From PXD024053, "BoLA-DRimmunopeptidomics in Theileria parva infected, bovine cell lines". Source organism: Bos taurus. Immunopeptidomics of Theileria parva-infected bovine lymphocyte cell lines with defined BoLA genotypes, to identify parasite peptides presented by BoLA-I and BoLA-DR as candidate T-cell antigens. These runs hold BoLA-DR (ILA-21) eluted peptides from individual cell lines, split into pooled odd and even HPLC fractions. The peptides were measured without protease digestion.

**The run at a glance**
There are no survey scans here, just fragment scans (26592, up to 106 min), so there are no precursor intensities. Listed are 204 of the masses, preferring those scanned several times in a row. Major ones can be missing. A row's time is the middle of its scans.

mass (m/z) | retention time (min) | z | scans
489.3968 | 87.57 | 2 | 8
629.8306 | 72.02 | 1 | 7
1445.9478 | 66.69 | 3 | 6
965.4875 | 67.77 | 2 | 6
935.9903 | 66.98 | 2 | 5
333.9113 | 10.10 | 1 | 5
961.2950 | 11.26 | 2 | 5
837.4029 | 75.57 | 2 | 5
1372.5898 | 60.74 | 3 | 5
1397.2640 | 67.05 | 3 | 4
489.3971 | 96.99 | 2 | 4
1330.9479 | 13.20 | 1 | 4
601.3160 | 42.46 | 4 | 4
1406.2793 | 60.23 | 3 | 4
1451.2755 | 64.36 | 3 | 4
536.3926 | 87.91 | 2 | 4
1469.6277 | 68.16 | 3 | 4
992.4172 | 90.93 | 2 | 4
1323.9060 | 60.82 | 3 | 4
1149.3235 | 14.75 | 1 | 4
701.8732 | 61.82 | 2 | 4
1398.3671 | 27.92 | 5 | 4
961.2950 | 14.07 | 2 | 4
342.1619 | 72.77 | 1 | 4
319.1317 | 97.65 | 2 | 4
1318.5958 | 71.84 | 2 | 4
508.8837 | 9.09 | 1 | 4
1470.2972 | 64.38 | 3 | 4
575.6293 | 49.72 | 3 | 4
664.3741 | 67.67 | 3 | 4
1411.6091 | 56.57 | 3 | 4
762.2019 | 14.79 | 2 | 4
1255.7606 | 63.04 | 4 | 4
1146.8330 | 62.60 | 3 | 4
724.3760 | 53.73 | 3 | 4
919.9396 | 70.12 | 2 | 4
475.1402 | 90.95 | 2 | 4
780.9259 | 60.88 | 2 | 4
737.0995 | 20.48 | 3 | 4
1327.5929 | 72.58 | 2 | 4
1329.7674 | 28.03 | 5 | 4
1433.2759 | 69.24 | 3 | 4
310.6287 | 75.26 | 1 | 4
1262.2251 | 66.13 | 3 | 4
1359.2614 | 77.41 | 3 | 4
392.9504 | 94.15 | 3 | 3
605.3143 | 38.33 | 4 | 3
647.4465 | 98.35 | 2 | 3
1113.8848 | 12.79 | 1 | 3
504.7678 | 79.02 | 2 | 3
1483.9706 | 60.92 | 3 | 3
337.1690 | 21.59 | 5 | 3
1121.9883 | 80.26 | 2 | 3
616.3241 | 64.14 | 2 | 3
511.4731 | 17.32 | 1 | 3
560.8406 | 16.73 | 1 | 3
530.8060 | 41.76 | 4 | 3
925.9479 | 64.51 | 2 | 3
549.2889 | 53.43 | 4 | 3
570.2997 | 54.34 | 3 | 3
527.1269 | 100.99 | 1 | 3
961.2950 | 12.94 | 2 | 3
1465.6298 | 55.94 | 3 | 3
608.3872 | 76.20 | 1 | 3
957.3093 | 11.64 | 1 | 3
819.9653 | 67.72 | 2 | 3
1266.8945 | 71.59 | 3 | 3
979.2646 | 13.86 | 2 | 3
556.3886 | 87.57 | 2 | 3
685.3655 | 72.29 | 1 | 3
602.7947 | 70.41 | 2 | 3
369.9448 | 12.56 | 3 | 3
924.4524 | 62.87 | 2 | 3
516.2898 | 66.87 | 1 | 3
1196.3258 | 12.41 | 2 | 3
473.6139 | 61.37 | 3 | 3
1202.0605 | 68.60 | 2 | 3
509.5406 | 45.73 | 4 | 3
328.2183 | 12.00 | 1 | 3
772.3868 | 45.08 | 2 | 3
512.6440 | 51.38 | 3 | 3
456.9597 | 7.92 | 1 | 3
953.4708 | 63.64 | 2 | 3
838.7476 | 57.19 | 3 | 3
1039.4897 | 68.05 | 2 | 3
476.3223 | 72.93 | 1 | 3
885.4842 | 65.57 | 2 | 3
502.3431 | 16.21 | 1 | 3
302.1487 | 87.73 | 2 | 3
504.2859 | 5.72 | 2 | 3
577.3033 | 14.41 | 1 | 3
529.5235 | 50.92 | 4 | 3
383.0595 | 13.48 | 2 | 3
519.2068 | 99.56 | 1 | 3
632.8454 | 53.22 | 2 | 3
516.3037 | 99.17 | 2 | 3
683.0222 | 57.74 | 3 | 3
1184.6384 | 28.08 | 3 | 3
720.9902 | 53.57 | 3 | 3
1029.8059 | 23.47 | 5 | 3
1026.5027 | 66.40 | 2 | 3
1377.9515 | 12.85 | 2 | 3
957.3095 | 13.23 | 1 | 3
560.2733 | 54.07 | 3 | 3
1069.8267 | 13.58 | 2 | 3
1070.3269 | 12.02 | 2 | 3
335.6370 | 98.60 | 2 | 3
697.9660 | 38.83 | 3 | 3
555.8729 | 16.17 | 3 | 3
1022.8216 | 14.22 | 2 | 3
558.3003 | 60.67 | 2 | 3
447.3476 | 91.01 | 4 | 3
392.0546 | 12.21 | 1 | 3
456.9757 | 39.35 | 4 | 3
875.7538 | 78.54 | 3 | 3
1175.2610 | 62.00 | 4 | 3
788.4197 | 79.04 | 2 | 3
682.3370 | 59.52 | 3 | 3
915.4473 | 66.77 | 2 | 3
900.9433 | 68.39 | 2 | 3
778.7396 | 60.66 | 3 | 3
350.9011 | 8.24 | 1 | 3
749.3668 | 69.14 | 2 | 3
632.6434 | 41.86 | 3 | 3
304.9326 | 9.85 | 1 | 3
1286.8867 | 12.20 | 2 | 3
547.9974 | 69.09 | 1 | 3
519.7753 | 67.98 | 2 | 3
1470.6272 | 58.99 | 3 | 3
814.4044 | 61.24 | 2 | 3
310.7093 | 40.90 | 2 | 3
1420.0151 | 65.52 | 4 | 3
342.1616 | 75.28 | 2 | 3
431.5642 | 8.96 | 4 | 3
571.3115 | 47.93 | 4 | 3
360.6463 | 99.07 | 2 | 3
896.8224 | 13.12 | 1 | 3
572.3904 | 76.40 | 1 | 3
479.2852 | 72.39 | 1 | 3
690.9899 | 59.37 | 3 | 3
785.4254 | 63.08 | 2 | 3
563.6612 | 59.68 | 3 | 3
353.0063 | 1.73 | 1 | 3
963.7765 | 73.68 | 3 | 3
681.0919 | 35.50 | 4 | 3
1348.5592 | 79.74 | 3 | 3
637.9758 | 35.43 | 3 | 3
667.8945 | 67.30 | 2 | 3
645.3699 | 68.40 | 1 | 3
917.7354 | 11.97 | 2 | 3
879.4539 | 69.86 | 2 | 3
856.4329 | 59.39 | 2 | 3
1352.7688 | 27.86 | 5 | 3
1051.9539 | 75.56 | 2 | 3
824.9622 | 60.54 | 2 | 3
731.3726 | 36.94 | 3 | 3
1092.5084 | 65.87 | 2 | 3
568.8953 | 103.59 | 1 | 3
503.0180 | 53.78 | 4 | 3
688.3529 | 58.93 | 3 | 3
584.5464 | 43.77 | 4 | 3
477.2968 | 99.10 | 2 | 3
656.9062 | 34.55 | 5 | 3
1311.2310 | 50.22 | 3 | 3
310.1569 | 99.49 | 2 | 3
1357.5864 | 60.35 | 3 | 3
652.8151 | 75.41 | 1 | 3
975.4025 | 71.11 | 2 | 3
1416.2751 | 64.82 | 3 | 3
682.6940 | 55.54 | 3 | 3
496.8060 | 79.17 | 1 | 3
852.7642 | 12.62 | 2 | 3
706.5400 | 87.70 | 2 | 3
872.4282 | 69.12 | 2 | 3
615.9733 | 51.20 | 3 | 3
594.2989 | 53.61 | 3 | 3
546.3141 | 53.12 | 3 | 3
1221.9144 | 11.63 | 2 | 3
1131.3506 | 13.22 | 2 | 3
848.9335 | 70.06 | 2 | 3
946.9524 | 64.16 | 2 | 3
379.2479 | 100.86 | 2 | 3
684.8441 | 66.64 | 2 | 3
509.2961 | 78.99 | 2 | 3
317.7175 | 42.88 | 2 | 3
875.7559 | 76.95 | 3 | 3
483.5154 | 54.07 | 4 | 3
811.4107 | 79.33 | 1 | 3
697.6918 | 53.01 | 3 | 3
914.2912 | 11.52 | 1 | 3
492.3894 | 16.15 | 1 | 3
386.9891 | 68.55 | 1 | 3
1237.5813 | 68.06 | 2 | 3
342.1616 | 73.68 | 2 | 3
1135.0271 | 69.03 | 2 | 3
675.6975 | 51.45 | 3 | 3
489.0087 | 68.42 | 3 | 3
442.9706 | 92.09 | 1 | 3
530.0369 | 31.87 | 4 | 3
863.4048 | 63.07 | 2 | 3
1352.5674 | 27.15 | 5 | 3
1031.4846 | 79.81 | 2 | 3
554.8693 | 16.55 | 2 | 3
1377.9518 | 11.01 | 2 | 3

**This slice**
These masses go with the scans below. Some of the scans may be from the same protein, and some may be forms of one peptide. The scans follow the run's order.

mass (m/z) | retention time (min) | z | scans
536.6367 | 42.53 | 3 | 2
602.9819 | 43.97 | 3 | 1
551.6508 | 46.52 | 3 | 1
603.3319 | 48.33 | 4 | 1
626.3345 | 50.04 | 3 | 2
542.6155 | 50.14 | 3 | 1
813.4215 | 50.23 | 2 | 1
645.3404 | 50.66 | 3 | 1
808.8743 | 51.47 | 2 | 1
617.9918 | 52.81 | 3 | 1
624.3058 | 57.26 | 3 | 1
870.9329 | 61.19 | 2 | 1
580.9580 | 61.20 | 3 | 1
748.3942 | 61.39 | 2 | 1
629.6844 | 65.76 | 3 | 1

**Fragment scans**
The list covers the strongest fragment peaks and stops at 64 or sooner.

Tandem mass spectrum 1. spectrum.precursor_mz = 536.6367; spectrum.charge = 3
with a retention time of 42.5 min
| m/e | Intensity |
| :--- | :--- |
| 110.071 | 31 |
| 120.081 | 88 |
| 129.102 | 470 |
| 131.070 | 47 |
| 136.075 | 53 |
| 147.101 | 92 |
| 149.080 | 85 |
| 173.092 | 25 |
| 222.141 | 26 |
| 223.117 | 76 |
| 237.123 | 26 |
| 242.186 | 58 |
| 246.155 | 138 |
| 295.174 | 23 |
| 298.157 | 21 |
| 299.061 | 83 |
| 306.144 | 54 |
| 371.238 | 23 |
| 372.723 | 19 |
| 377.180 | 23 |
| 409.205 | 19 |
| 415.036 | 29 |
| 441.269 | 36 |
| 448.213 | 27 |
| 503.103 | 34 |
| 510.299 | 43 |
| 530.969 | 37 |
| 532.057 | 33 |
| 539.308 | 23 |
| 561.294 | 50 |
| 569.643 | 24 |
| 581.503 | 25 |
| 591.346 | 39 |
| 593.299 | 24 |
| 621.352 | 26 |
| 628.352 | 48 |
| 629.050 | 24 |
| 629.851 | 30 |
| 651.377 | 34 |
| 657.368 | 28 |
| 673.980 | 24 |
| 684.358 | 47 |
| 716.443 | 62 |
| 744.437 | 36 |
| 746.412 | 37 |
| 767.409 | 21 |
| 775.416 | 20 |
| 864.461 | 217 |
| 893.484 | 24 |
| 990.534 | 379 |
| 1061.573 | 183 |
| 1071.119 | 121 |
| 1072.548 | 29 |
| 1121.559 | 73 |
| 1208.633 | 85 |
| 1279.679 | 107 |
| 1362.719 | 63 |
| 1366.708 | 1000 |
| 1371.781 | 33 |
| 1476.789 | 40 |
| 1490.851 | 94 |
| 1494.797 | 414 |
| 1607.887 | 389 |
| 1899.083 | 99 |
First choice: IKSAFAPFGKISDAR
Confidence in the match: high
Protein: Nucleolysin TIAR (TIAL1, F2Z4H8)
Assigned peaks: y2 = 246.155, y4 = 448.213, y5 = 561.294, y7 = 746.412, y8 = 893.484, y9 = 990.534, y10 = 1061.573, y11 = 1208.633, y12 = 1279.679, y13 = 1366.708, y14 = 1494.797, b2 = 242.186, b13 = 1362.719, y14-H2O = 1476.789, precursor = 1607.887, int. SAF = 306.144, int. SAFA = 377.180, imm(F) = 120.081

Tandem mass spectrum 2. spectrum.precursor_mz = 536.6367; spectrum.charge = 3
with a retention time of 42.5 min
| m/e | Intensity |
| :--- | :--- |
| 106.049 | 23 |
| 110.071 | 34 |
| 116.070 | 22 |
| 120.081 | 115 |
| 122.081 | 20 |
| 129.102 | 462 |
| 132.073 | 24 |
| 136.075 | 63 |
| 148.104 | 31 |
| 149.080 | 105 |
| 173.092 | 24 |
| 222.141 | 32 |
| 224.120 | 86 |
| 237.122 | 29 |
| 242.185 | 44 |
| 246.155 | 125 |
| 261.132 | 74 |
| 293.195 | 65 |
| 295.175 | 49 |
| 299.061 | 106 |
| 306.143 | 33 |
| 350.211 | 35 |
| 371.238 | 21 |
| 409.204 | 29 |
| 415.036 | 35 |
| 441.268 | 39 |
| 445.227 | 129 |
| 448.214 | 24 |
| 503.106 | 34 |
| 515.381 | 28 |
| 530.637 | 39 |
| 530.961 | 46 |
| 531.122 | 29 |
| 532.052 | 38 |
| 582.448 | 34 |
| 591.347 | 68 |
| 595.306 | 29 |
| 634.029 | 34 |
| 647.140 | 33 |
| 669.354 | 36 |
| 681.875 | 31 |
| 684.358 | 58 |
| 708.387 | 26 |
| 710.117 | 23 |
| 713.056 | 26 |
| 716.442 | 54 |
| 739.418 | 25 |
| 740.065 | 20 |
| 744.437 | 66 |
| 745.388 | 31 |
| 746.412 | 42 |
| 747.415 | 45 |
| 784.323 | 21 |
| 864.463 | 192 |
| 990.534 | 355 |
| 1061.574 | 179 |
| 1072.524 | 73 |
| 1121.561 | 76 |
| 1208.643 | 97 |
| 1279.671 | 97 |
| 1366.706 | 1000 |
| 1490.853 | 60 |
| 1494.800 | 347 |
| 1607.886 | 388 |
The same precursor as scan 1 and at about the same time. Recurring here: that scan's y4, y7, y9, y10, y11, y12, y13 and y14.
First choice: IKSAFAPFGKISDAR
Confidence in the match: high
Protein: Nucleolysin TIAR (TIAL1, F2Z4H8)
Assigned peaks: y2 = 246.155, y4 = 448.214, y7 = 746.412, y9 = 990.534, y10 = 1061.574, y11 = 1208.643, y12 = 1279.671, y13 = 1366.706, y14 = 1494.800, b2 = 242.185, b13++ = 681.875, b14-H2O++ = 708.387, precursor-NH3+++ = 530.961, precursor = 1607.886, int. SAF = 306.143, imm(F) = 120.081

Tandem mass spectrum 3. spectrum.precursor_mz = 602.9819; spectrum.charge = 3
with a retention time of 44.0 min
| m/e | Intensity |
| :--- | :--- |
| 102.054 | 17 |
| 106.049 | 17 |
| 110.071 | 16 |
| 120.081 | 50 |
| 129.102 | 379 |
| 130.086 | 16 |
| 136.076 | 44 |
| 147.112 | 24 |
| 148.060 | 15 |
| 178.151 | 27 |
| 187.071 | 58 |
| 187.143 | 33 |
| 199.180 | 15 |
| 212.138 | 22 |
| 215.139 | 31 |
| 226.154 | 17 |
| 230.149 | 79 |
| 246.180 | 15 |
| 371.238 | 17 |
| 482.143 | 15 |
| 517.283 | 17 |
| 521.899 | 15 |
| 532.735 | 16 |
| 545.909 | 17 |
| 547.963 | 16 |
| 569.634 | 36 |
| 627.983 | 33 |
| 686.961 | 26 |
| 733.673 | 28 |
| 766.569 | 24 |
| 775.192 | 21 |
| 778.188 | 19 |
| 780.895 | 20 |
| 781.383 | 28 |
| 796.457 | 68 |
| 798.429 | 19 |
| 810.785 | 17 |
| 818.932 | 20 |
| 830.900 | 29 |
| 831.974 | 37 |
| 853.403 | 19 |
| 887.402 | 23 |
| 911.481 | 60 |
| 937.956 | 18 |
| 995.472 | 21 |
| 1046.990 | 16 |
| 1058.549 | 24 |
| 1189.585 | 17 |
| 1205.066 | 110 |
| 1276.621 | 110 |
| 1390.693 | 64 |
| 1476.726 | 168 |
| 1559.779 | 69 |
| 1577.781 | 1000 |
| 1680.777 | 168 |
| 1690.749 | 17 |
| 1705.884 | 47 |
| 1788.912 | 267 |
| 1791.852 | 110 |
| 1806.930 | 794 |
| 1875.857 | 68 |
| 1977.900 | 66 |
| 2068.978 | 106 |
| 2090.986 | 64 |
First choice: TKTSLSMFSKSEFSVK
Confidence in the match: high
Protein: Sorting nexin-2 (SNX2, Q2TBW7)
Assigned peaks: y1 = 147.112, y2 = 246.180, y8 = 911.481, y9 = 1058.549, y10 = 1189.585, y11 = 1276.621, y13 = 1476.726, y14 = 1577.781, y15 = 1705.884, b2 = 230.149, b14++ = 781.383, y1-H2O = 129.102, y1-NH3 = 130.086, y14-H2O = 1559.779, b2-H2O = 212.138, precursor = 1806.930, imm(E) = 102.054, imm(F) = 120.081

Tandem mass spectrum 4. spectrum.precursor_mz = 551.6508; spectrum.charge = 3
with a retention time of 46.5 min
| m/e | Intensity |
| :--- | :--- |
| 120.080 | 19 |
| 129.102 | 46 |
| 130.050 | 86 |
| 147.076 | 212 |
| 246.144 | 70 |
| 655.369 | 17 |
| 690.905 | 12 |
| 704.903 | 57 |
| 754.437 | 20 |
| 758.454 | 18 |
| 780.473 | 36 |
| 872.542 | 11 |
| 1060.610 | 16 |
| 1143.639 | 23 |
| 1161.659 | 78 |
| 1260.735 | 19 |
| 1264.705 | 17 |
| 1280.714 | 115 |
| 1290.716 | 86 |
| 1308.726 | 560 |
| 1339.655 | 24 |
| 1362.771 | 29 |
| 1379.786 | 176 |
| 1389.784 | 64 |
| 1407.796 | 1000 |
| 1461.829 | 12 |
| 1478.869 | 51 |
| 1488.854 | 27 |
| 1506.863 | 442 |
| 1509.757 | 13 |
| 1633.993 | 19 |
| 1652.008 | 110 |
First choice: KKEIRLYETFVVQ
Confidence in the match: high
Protein: Cytokine receptor common subunit gamma (IL2RG, Q95118)
Assigned peaks: y1 = 147.076, y2 = 246.144, b2++ = 129.102, b8 = 1060.610, b9 = 1161.659, b10 = 1308.726, b11 = 1407.796, b12 = 1506.863, y1-NH3 = 130.050, b9-H2O = 1143.639, b10-H2O = 1290.716, b11-H2O = 1389.784, b12-H2O = 1488.854, a12 = 1478.869, imm(F) = 120.080

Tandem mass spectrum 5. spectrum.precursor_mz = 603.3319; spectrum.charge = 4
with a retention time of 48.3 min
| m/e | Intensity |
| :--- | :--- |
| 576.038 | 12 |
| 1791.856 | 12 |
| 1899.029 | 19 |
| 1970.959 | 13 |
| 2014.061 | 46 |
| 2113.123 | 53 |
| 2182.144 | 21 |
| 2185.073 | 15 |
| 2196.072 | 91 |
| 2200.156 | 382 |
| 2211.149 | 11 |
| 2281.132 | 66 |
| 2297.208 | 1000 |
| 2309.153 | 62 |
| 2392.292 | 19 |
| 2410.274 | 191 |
First choice: LPSVDAQKLYTFRVRSRYNP
Confidence in the match: fairly high
Protein: Cytokine receptor common subunit gamma (IL2RG, Q95118)
Assigned peaks: y15 = 1899.029, y16 = 2014.061, y17 = 2113.123, y18 = 2200.156, y19 = 2297.208, y18-H2O = 2182.144

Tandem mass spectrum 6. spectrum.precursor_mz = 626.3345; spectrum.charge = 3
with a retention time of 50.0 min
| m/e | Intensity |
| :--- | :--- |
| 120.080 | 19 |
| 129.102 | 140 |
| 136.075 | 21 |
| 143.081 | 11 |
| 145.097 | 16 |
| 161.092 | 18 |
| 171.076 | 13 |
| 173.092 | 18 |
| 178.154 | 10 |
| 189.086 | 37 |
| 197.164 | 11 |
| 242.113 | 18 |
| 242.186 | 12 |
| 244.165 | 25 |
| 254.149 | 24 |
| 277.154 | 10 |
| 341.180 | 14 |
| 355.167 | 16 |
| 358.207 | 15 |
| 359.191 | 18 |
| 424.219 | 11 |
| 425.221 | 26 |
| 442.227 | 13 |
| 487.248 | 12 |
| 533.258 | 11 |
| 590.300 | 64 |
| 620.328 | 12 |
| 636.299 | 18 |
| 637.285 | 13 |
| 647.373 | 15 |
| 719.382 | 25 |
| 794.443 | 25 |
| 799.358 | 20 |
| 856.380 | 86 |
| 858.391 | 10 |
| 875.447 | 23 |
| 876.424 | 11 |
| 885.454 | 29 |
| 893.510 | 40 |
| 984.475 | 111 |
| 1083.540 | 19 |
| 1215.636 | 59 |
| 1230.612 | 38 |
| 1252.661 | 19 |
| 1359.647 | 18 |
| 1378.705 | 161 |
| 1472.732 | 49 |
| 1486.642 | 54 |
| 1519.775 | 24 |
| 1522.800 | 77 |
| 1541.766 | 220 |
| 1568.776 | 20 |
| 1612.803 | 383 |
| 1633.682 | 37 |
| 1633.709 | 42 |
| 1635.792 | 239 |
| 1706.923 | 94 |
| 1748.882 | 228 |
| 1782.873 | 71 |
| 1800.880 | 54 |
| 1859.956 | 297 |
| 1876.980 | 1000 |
First choice: KLYIEFVKGYYDNPK
Confidence in the match: high
Protein: Malectin (MLEC, A0AAA9TDE9)
Assigned peaks: y2 = 244.165, y3 = 358.207, y5 = 636.299, y6 = 799.358, y7 = 856.380, y8 = 984.475, y9 = 1083.540, y10 = 1230.612, y11 = 1359.647, y12 = 1472.732, y13 = 1635.792, y14 = 1748.882, b2 = 242.186, b5 = 647.373, b6 = 794.443, b7 = 893.510, b12 = 1519.775, y1-H2O = 129.102, y3-NH3 = 341.180, precursor-H2O+++ = 620.328, precursor = 1876.980, imm(F) = 120.080, imm(Y) = 136.075

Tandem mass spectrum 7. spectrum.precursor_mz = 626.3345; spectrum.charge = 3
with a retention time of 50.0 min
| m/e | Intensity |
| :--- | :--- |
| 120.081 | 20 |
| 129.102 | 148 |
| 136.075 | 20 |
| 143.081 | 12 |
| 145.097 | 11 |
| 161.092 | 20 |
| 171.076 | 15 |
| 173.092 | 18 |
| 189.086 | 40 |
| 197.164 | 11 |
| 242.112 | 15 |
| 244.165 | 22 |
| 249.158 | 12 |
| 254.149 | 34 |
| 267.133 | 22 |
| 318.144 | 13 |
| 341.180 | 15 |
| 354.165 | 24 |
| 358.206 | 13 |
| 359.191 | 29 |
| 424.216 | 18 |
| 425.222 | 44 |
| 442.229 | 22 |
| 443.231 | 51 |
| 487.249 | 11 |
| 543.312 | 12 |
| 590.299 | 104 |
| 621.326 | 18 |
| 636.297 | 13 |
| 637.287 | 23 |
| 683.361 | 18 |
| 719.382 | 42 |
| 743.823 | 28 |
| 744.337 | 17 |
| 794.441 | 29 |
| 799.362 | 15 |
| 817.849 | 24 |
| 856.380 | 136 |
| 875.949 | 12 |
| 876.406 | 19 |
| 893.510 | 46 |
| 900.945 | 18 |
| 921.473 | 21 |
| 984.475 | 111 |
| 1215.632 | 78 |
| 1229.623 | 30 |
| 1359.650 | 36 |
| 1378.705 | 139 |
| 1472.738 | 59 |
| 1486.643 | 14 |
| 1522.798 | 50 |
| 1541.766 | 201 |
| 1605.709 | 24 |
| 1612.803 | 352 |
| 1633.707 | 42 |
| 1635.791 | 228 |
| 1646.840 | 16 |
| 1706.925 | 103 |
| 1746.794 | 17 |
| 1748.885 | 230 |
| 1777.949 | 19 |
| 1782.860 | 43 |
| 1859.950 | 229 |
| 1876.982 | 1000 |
Same precursor as scan 6 and at about the same time. The peaks in common include scan 6's y5, y6, y7, y8, y11, y12, y13 and y14.
First choice: KLYIEFVKGYYDNPK
Confidence in the match: high
Protein: Malectin (MLEC, A0AAA9TDE9)
Assigned peaks: y2 = 244.165, y3 = 358.206, y5 = 636.297, y6 = 799.362, y7 = 856.380, y8 = 984.475, y11 = 1359.650, y12 = 1472.738, y13 = 1635.791, y14 = 1748.885, b6 = 794.441, b7 = 893.510, y1-H2O = 129.102, y3-NH3 = 341.180, precursor = 1876.982, imm(F) = 120.081, imm(Y) = 136.075

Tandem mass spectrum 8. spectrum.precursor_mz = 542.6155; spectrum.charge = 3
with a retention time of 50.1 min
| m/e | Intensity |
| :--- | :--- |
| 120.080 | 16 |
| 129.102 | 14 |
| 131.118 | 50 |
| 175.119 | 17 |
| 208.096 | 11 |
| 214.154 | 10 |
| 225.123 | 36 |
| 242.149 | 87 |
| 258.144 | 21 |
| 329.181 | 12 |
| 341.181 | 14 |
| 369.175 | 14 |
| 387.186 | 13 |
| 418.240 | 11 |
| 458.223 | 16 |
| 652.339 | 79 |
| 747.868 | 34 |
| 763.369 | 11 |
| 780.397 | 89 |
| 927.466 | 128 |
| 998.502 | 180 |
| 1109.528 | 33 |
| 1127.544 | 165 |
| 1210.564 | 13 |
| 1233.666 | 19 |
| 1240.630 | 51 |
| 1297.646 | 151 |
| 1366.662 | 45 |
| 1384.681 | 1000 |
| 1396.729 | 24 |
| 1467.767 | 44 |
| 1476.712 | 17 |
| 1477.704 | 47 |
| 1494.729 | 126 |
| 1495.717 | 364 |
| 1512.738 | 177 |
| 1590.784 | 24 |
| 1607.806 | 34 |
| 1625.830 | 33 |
First choice: IQSGLEAFQSFKDR
Confidence in the match: high
Protein: CD58 molecule (CD58, A0AAA9S547)
Assigned peaks: y1 = 175.119, y3 = 418.240, y5 = 652.339, y6 = 780.397, y7 = 927.466, y8 = 998.502, y9 = 1127.544, y10 = 1240.630, y11 = 1297.646, y12 = 1384.681, y13 = 1512.738, b2 = 242.149, b3 = 329.181, y6-NH3 = 763.369, y9-H2O = 1109.528, y12-H2O = 1366.662, y13-H2O = 1494.729, y13-NH3 = 1495.717, y13-H2O++ = 747.868, b2-NH3 = 225.123, b4-NH3 = 369.175, a2 = 214.154, precursor = 1625.830, int. SGL = 258.144, int. SGLE = 387.186, imm(F) = 120.080

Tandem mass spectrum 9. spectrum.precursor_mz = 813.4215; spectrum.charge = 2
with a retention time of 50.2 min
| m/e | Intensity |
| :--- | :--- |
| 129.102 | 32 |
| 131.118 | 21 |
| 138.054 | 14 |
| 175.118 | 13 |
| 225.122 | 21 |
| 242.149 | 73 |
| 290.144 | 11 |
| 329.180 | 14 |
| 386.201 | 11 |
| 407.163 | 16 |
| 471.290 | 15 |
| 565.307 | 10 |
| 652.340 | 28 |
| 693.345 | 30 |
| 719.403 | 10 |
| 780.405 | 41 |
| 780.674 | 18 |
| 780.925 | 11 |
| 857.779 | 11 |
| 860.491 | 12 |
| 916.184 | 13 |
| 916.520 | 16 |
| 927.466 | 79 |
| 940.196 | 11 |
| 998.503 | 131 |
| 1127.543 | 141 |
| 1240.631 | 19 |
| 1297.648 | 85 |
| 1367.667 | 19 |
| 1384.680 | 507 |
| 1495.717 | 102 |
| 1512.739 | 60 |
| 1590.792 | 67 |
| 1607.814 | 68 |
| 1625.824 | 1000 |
Same neutral mass as scan 8, at another charge and at about the same time. Shared peaks include that scan's y5, y7, y8, y9, y10, y11, y12 and y13.
First choice: IQSGLEAFQSFKDR
Confidence in the match: high
Protein: CD58 molecule (CD58, A0AAA9S547)
Assigned peaks: y1 = 175.118, y2 = 290.144, y4 = 565.307, y5 = 652.340, y7 = 927.466, y8 = 998.503, y9 = 1127.543, y10 = 1240.631, y11 = 1297.648, y12 = 1384.680, y13 = 1512.739, b2 = 242.149, b3 = 329.180, b4 = 386.201, y13-NH3 = 1495.717, b2-NH3 = 225.122, precursor = 1625.824

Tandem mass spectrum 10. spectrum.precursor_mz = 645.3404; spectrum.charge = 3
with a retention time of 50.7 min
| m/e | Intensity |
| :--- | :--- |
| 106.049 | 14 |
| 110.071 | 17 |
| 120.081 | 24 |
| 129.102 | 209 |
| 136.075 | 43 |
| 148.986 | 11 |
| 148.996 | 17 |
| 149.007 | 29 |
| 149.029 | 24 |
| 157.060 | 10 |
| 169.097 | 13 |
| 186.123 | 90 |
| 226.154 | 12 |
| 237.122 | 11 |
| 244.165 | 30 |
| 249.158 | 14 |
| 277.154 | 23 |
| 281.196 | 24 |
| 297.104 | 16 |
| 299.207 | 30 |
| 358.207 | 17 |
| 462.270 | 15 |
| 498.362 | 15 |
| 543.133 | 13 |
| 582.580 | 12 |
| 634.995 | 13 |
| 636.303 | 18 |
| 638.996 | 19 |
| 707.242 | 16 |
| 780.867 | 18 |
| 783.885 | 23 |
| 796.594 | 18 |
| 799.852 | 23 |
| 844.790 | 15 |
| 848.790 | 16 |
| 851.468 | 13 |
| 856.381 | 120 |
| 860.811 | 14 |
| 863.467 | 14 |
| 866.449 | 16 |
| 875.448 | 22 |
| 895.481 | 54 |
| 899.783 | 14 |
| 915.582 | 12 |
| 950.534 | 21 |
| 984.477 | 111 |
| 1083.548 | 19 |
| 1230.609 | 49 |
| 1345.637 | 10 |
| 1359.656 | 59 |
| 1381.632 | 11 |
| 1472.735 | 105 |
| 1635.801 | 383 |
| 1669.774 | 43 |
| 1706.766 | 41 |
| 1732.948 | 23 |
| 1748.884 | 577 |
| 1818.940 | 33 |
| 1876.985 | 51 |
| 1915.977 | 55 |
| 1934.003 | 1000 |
Compared with scan 6, the neutral mass is about 57.02 Da heavier. Recurring here: scan 6's y7, y8, y9, y10, y11, y12, y13 and y14. Moved by the same mass: that scan's b2 to 299.207 (b3 here), b6 to 851.468 (b7 here), b7 to 950.534 (b8 here).
First choice: GKLYIEFVKGYYDNPK
Confidence in the match: high
Protein: Malectin (MLEC, A0AAA9TDE9)
Assigned peaks: y2 = 244.165, y3 = 358.207, y4++ = 237.122, y5 = 636.303, y7 = 856.381, y8 = 984.477, y9 = 1083.548, y10 = 1230.609, y11 = 1359.656, y12 = 1472.735, y13 = 1635.801, y14 = 1748.884, y15 = 1876.985, b2 = 186.123, b3 = 299.207, b4 = 462.270, b7 = 851.468, b8 = 950.534, y1-H2O = 129.102, y2-H2O = 226.154, b2-NH3 = 169.097, b3-H2O = 281.196, precursor = 1934.003, int. LY-CO = 249.158, int. LY = 277.154, imm(F) = 120.081, imm(Y) = 136.075

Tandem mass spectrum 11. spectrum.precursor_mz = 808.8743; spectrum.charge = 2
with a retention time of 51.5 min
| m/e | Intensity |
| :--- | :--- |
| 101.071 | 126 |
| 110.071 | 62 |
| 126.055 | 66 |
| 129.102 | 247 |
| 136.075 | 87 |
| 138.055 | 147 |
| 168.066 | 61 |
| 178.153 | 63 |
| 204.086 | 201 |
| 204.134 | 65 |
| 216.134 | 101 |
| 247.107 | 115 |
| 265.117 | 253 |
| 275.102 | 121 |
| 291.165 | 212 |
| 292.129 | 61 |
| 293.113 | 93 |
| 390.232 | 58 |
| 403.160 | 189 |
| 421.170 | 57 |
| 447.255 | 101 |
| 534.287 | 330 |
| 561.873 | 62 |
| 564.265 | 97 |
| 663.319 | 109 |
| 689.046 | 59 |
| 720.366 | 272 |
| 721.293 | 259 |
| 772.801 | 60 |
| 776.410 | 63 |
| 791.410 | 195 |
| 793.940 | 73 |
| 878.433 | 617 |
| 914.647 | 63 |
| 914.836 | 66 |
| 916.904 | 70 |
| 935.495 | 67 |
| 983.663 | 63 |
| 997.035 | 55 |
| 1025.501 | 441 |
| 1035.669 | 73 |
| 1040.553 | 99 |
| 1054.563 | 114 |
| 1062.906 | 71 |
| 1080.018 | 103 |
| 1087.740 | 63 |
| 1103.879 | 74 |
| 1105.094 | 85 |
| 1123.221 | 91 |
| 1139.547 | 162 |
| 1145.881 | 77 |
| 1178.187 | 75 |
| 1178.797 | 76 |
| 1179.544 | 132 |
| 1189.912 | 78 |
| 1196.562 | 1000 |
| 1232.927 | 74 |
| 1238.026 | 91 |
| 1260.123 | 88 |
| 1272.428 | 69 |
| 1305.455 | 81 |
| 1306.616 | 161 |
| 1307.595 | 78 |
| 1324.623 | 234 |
First choice: EYQGNFSAWSGVSKG
Confidence in the match: high
Protein: Cytokine receptor common subunit gamma (IL2RG, Q95118)
Assigned peaks: y2 = 204.134, y3 = 291.165, y4 = 390.232, y5 = 447.255, y6 = 534.287, y7 = 720.366, y8 = 791.410, y9 = 878.433, y10 = 1025.501, y11 = 1139.547, y12 = 1196.562, y13 = 1324.623, b2 = 293.113, b3 = 421.170, y12-NH3 = 1179.544, y13-H2O = 1306.616, y13-NH3 = 1307.595, b2-H2O = 275.102, b3-H2O = 403.160, b6-H2O = 721.293, a2 = 265.117, int. SK = 216.134, int. YQ = 292.129, imm(Q) = 101.071, imm(Y) = 136.075

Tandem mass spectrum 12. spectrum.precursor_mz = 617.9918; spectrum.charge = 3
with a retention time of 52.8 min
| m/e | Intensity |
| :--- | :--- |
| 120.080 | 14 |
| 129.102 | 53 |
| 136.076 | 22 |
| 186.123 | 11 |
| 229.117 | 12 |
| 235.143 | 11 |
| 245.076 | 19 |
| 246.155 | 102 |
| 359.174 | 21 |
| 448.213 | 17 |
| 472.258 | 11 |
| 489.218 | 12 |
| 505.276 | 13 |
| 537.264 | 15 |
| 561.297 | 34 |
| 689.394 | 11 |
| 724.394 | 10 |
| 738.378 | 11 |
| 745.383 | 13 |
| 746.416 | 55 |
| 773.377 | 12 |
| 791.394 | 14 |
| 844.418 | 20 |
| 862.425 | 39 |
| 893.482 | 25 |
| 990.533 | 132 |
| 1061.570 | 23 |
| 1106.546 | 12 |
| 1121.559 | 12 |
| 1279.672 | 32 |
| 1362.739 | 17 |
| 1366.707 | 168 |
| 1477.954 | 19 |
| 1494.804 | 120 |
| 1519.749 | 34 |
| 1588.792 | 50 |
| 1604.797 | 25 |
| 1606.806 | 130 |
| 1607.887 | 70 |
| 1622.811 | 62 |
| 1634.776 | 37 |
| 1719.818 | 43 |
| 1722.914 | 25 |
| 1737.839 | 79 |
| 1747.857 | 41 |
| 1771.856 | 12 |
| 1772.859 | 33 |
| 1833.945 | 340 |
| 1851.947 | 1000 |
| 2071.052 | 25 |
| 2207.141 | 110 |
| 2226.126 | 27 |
Relative to scan 1, this peptide measures about 244.07 Da heavier. The peaks in common include scan 1's y5, y7, y8, y9, y10, y12, y13 and y14. Shifted by that mass: that scan's b13 to 1606.806 (b15 here).
First choice: EDIKSAFAPFGKISDAR
Confidence in the match: high
Protein: Nucleolysin TIAR (TIAL1, F2Z4H8)
Assigned peaks: y2 = 246.155, y4 = 448.213, y5 = 561.297, y6 = 689.394, y7 = 746.416, y8 = 893.482, y9 = 990.533, y10 = 1061.570, y12 = 1279.672, y13 = 1366.707, y14 = 1494.804, y15 = 1607.887, y16 = 1722.914, b2 = 245.076, b7 = 791.394, b8 = 862.425, b10 = 1106.546, b15 = 1606.806, b7-H2O = 773.377, b8-H2O = 844.418, b15-H2O = 1588.792, precursor = 1851.947, imm(F) = 120.080

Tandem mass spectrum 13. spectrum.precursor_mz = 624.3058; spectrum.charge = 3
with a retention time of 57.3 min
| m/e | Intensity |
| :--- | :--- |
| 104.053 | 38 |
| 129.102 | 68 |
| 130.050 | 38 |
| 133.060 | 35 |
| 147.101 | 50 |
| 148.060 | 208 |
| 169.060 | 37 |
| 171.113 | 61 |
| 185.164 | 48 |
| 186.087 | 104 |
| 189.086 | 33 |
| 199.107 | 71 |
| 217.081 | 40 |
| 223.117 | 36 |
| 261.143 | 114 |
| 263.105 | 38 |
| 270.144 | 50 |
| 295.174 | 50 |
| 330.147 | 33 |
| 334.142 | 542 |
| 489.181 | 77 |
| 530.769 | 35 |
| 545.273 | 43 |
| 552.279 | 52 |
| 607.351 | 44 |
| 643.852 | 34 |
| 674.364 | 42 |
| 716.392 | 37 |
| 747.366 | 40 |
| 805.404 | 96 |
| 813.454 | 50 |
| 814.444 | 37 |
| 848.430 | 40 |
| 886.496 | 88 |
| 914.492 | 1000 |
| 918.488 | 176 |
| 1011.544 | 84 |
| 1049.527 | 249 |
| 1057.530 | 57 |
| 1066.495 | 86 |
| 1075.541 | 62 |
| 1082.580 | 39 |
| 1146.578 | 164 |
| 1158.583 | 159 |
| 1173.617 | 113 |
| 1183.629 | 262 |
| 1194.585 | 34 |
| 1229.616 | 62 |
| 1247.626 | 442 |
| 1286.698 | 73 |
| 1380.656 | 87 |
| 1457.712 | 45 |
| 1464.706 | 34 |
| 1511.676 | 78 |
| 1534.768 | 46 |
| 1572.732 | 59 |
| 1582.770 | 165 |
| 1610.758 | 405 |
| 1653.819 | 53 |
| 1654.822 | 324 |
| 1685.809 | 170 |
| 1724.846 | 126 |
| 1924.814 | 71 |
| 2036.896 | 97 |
First choice: GQLDYRGFEKADMVIE
Confidence in the match: high
Protein: Trifunctional enzyme subunit alpha, mitochondrial (O62828)
Assigned peaks: y1 = 148.060, y2 = 261.143, y7 = 805.404, y12 = 1457.712, y13 = 1572.732, y14 = 1685.809, b2 = 186.087, b9 = 1066.495, b10 = 1194.585, b12 = 1380.656, b13 = 1511.676, b14 = 1610.758, y1-H2O = 130.050, b2-NH3 = 169.060, b11-H2O = 1247.626, a14 = 1582.770, imm(M) = 104.053

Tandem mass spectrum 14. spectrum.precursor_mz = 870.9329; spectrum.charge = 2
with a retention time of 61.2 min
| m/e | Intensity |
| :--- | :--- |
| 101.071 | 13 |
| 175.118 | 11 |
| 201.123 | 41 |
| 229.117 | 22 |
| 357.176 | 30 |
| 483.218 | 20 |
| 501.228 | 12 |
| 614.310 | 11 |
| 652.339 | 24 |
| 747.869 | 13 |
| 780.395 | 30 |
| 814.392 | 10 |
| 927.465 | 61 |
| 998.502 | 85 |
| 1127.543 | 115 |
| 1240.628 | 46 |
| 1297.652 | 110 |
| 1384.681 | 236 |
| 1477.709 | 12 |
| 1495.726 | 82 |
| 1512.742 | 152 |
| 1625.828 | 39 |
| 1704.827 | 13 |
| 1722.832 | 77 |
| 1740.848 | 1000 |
Relative to scan 9, this peptide measures about 115.02 Da heavier. Shared peaks include scan 9's y5, y7, y8, y9, y10, y11, y12 and y13. Moved by the same mass: that scan's b2 to 357.176 (b3 here), b4 to 501.228 (b5 here).
First choice: DIQSGLEAFQSFKDR
Confidence in the match: high
Protein: CD58 molecule (CD58, A0AAA9S547)
Assigned peaks: y1 = 175.118, y5 = 652.339, y6 = 780.395, y7 = 927.465, y8 = 998.502, y9 = 1127.543, y10 = 1240.628, y11 = 1297.652, y12 = 1384.681, y13 = 1512.742, y14 = 1625.828, b2 = 229.117, b3 = 357.176, b5 = 501.228, b6 = 614.310, b8 = 814.392, y13-H2O++ = 747.869, b5-H2O = 483.218, a2 = 201.123, precursor = 1740.848, imm(Q) = 101.071

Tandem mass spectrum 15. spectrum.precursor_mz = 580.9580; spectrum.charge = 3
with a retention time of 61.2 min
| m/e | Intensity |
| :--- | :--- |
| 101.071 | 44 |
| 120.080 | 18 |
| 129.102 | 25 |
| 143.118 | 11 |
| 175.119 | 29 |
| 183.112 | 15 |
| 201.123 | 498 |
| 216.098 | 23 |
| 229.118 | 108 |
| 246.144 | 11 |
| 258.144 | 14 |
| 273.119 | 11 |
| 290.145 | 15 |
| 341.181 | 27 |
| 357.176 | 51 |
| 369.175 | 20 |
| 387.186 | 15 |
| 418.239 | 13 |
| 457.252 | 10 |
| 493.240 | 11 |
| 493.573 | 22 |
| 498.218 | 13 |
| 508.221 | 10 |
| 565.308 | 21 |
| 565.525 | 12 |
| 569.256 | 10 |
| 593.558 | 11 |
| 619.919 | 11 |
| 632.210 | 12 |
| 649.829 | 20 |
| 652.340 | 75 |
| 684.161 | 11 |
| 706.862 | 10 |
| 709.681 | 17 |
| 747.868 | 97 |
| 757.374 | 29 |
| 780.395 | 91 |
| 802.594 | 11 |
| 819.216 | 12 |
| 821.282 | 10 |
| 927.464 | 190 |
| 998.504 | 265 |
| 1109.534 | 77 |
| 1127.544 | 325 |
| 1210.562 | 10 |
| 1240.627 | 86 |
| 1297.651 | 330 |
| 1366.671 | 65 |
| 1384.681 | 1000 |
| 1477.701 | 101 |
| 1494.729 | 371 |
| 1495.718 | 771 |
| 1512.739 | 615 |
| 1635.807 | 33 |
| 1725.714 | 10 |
The same neutral mass as scan 14, in a different charge state and at about the same time. The peaks in common include that scan's y6, y7, y8, y9, y10, y11, y12 and y13.
First choice: DIQSGLEAFQSFKDR
Confidence in the match: high
Protein: CD58 molecule (CD58, A0AAA9S547)
Assigned peaks: y1 = 175.119, y2 = 290.145, y3 = 418.239, y4 = 565.308, y5 = 652.340, y6 = 780.395, y7 = 927.464, y8 = 998.504, y9 = 1127.544, y10 = 1240.627, y11 = 1297.651, y12 = 1384.681, y13 = 1512.739, b2 = 229.118, b3 = 357.176, y2-NH3 = 273.119, y9-H2O = 1109.534, y12-H2O = 1366.671, y13-H2O = 1494.729, y13-NH3 = 1495.718, y13-H2O++ = 747.868, a2 = 201.123, int. QS = 216.098, int. SGL = 258.144, int. SGLE = 387.186, imm(Q) = 101.071, imm(F) = 120.080

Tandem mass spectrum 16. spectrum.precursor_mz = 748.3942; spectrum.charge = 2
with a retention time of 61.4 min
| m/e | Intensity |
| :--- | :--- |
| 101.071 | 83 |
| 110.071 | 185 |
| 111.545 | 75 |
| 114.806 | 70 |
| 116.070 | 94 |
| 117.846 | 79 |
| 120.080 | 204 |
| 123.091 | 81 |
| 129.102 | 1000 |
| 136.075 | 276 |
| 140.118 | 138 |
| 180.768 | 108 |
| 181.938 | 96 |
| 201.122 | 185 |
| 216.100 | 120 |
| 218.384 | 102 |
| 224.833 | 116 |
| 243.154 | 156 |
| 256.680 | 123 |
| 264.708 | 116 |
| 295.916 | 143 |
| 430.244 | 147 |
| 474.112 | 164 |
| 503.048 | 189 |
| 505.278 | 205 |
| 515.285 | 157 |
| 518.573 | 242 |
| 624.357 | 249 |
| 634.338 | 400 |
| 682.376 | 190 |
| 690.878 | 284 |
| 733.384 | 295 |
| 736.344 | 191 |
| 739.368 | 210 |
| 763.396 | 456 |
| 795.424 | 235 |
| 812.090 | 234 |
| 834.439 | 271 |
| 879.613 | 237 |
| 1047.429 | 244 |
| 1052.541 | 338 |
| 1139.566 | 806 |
First choice: DIKSAFAPFGKISD
Confidence in the match: high
Protein: Nucleolysin TIAR (TIAL1, F2Z4H8)
Assigned peaks: y7 = 763.396, y8 = 834.439, y10 = 1052.541, y11 = 1139.566, y12++ = 634.338, y13++ = 690.878, b5 = 515.285, b7 = 733.384, y13-NH3++ = 682.376, a2 = 201.122, int. PFGK = 430.244, imm(F) = 120.080

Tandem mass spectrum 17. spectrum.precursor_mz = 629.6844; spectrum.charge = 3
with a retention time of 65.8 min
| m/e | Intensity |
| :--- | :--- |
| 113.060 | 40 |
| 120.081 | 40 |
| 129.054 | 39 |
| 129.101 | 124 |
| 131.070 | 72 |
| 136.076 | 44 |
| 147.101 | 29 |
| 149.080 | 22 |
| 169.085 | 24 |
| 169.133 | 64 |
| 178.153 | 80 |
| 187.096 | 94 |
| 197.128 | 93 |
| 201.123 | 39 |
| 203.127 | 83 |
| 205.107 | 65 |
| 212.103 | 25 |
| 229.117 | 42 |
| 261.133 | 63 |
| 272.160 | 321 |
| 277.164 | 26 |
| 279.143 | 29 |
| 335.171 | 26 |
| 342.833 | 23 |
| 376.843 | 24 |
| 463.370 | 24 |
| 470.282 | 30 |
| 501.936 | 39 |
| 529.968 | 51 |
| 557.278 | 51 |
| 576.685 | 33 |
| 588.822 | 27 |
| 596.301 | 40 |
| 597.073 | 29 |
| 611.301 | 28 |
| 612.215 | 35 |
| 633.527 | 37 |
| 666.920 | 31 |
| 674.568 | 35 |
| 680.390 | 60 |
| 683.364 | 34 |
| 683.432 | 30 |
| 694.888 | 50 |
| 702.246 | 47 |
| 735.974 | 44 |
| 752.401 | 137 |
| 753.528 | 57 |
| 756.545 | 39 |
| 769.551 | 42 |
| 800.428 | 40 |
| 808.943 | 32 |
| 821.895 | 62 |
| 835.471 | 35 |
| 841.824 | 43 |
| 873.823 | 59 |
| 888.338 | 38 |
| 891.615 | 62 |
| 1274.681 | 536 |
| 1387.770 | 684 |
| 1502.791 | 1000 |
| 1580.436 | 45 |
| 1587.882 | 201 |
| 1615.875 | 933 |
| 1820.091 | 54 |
First choice: IDPNGVIKHLSVNDLPVG
Confidence in the match: fairly high
Protein: Thioredoxin-dependent peroxide reductase, mitochondrial (PRDX3, P35705)
Assigned peaks: y3 = 272.160, b2 = 229.117, b6 = 596.301, b13 = 1387.770, b14 = 1502.791, b15 = 1615.875, a2 = 201.123, a15 = 1587.882, int. PV-CO = 169.133, int. PV = 197.128, int. PN = 212.103

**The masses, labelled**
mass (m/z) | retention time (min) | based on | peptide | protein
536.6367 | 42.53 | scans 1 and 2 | IKSAFAPFGKISDAR | TIAL1
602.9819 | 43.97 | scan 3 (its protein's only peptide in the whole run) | TKTSLSMFSKSEFSVK | SNX2 (rests on one peptide)
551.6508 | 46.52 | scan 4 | KKEIRLYETFVVQ | IL2RG
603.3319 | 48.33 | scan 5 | LPSVDAQKLYTFRVRSRYNP | IL2RG
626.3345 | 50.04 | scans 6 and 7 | KLYIEFVKGYYDNPK | MLEC
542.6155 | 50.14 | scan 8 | IQSGLEAFQSFKDR | CD58
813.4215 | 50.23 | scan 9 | IQSGLEAFQSFKDR | CD58
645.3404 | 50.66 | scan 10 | GKLYIEFVKGYYDNPK | MLEC
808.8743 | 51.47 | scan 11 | EYQGNFSAWSGVSKG | IL2RG
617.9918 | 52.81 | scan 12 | EDIKSAFAPFGKISDAR | TIAL1
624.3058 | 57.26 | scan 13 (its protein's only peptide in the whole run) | GQLDYRGFEKADMVIE | Trifunctional enzyme subunit alpha, mitochondrial (O62828) (rests on one peptide)
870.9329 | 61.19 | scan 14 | DIQSGLEAFQSFKDR | CD58
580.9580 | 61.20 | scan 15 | DIQSGLEAFQSFKDR | CD58
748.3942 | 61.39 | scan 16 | DIKSAFAPFGKISD | TIAL1
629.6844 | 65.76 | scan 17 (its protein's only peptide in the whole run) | IDPNGVIKHLSVNDLPVG | PRDX3 (rests on one peptide)

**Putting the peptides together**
- Scans 1, 2, 12 and 16: 3 peptides of Nucleolysin TIAR (TIAL1, F2Z4H8). These scans cover residues 141-157 of its 405 residues.
- Scans 4, 5 and 11: 3 peptides of Cytokine receptor common subunit gamma (IL2RG, Q95118). These scans cover residues 126-138, 217-236 and 315-329 of its 379 residues.
- Scans 6, 7 and 10: 2 peptides of Malectin (MLEC, A0AAA9TDE9). These scans cover residues 180-195 of its 308 residues.
- Scans 8, 9, 14 and 15: 2 peptides of CD58 molecule (CD58, A0AAA9S547). These scans cover residues 144-158 of its 323 residues.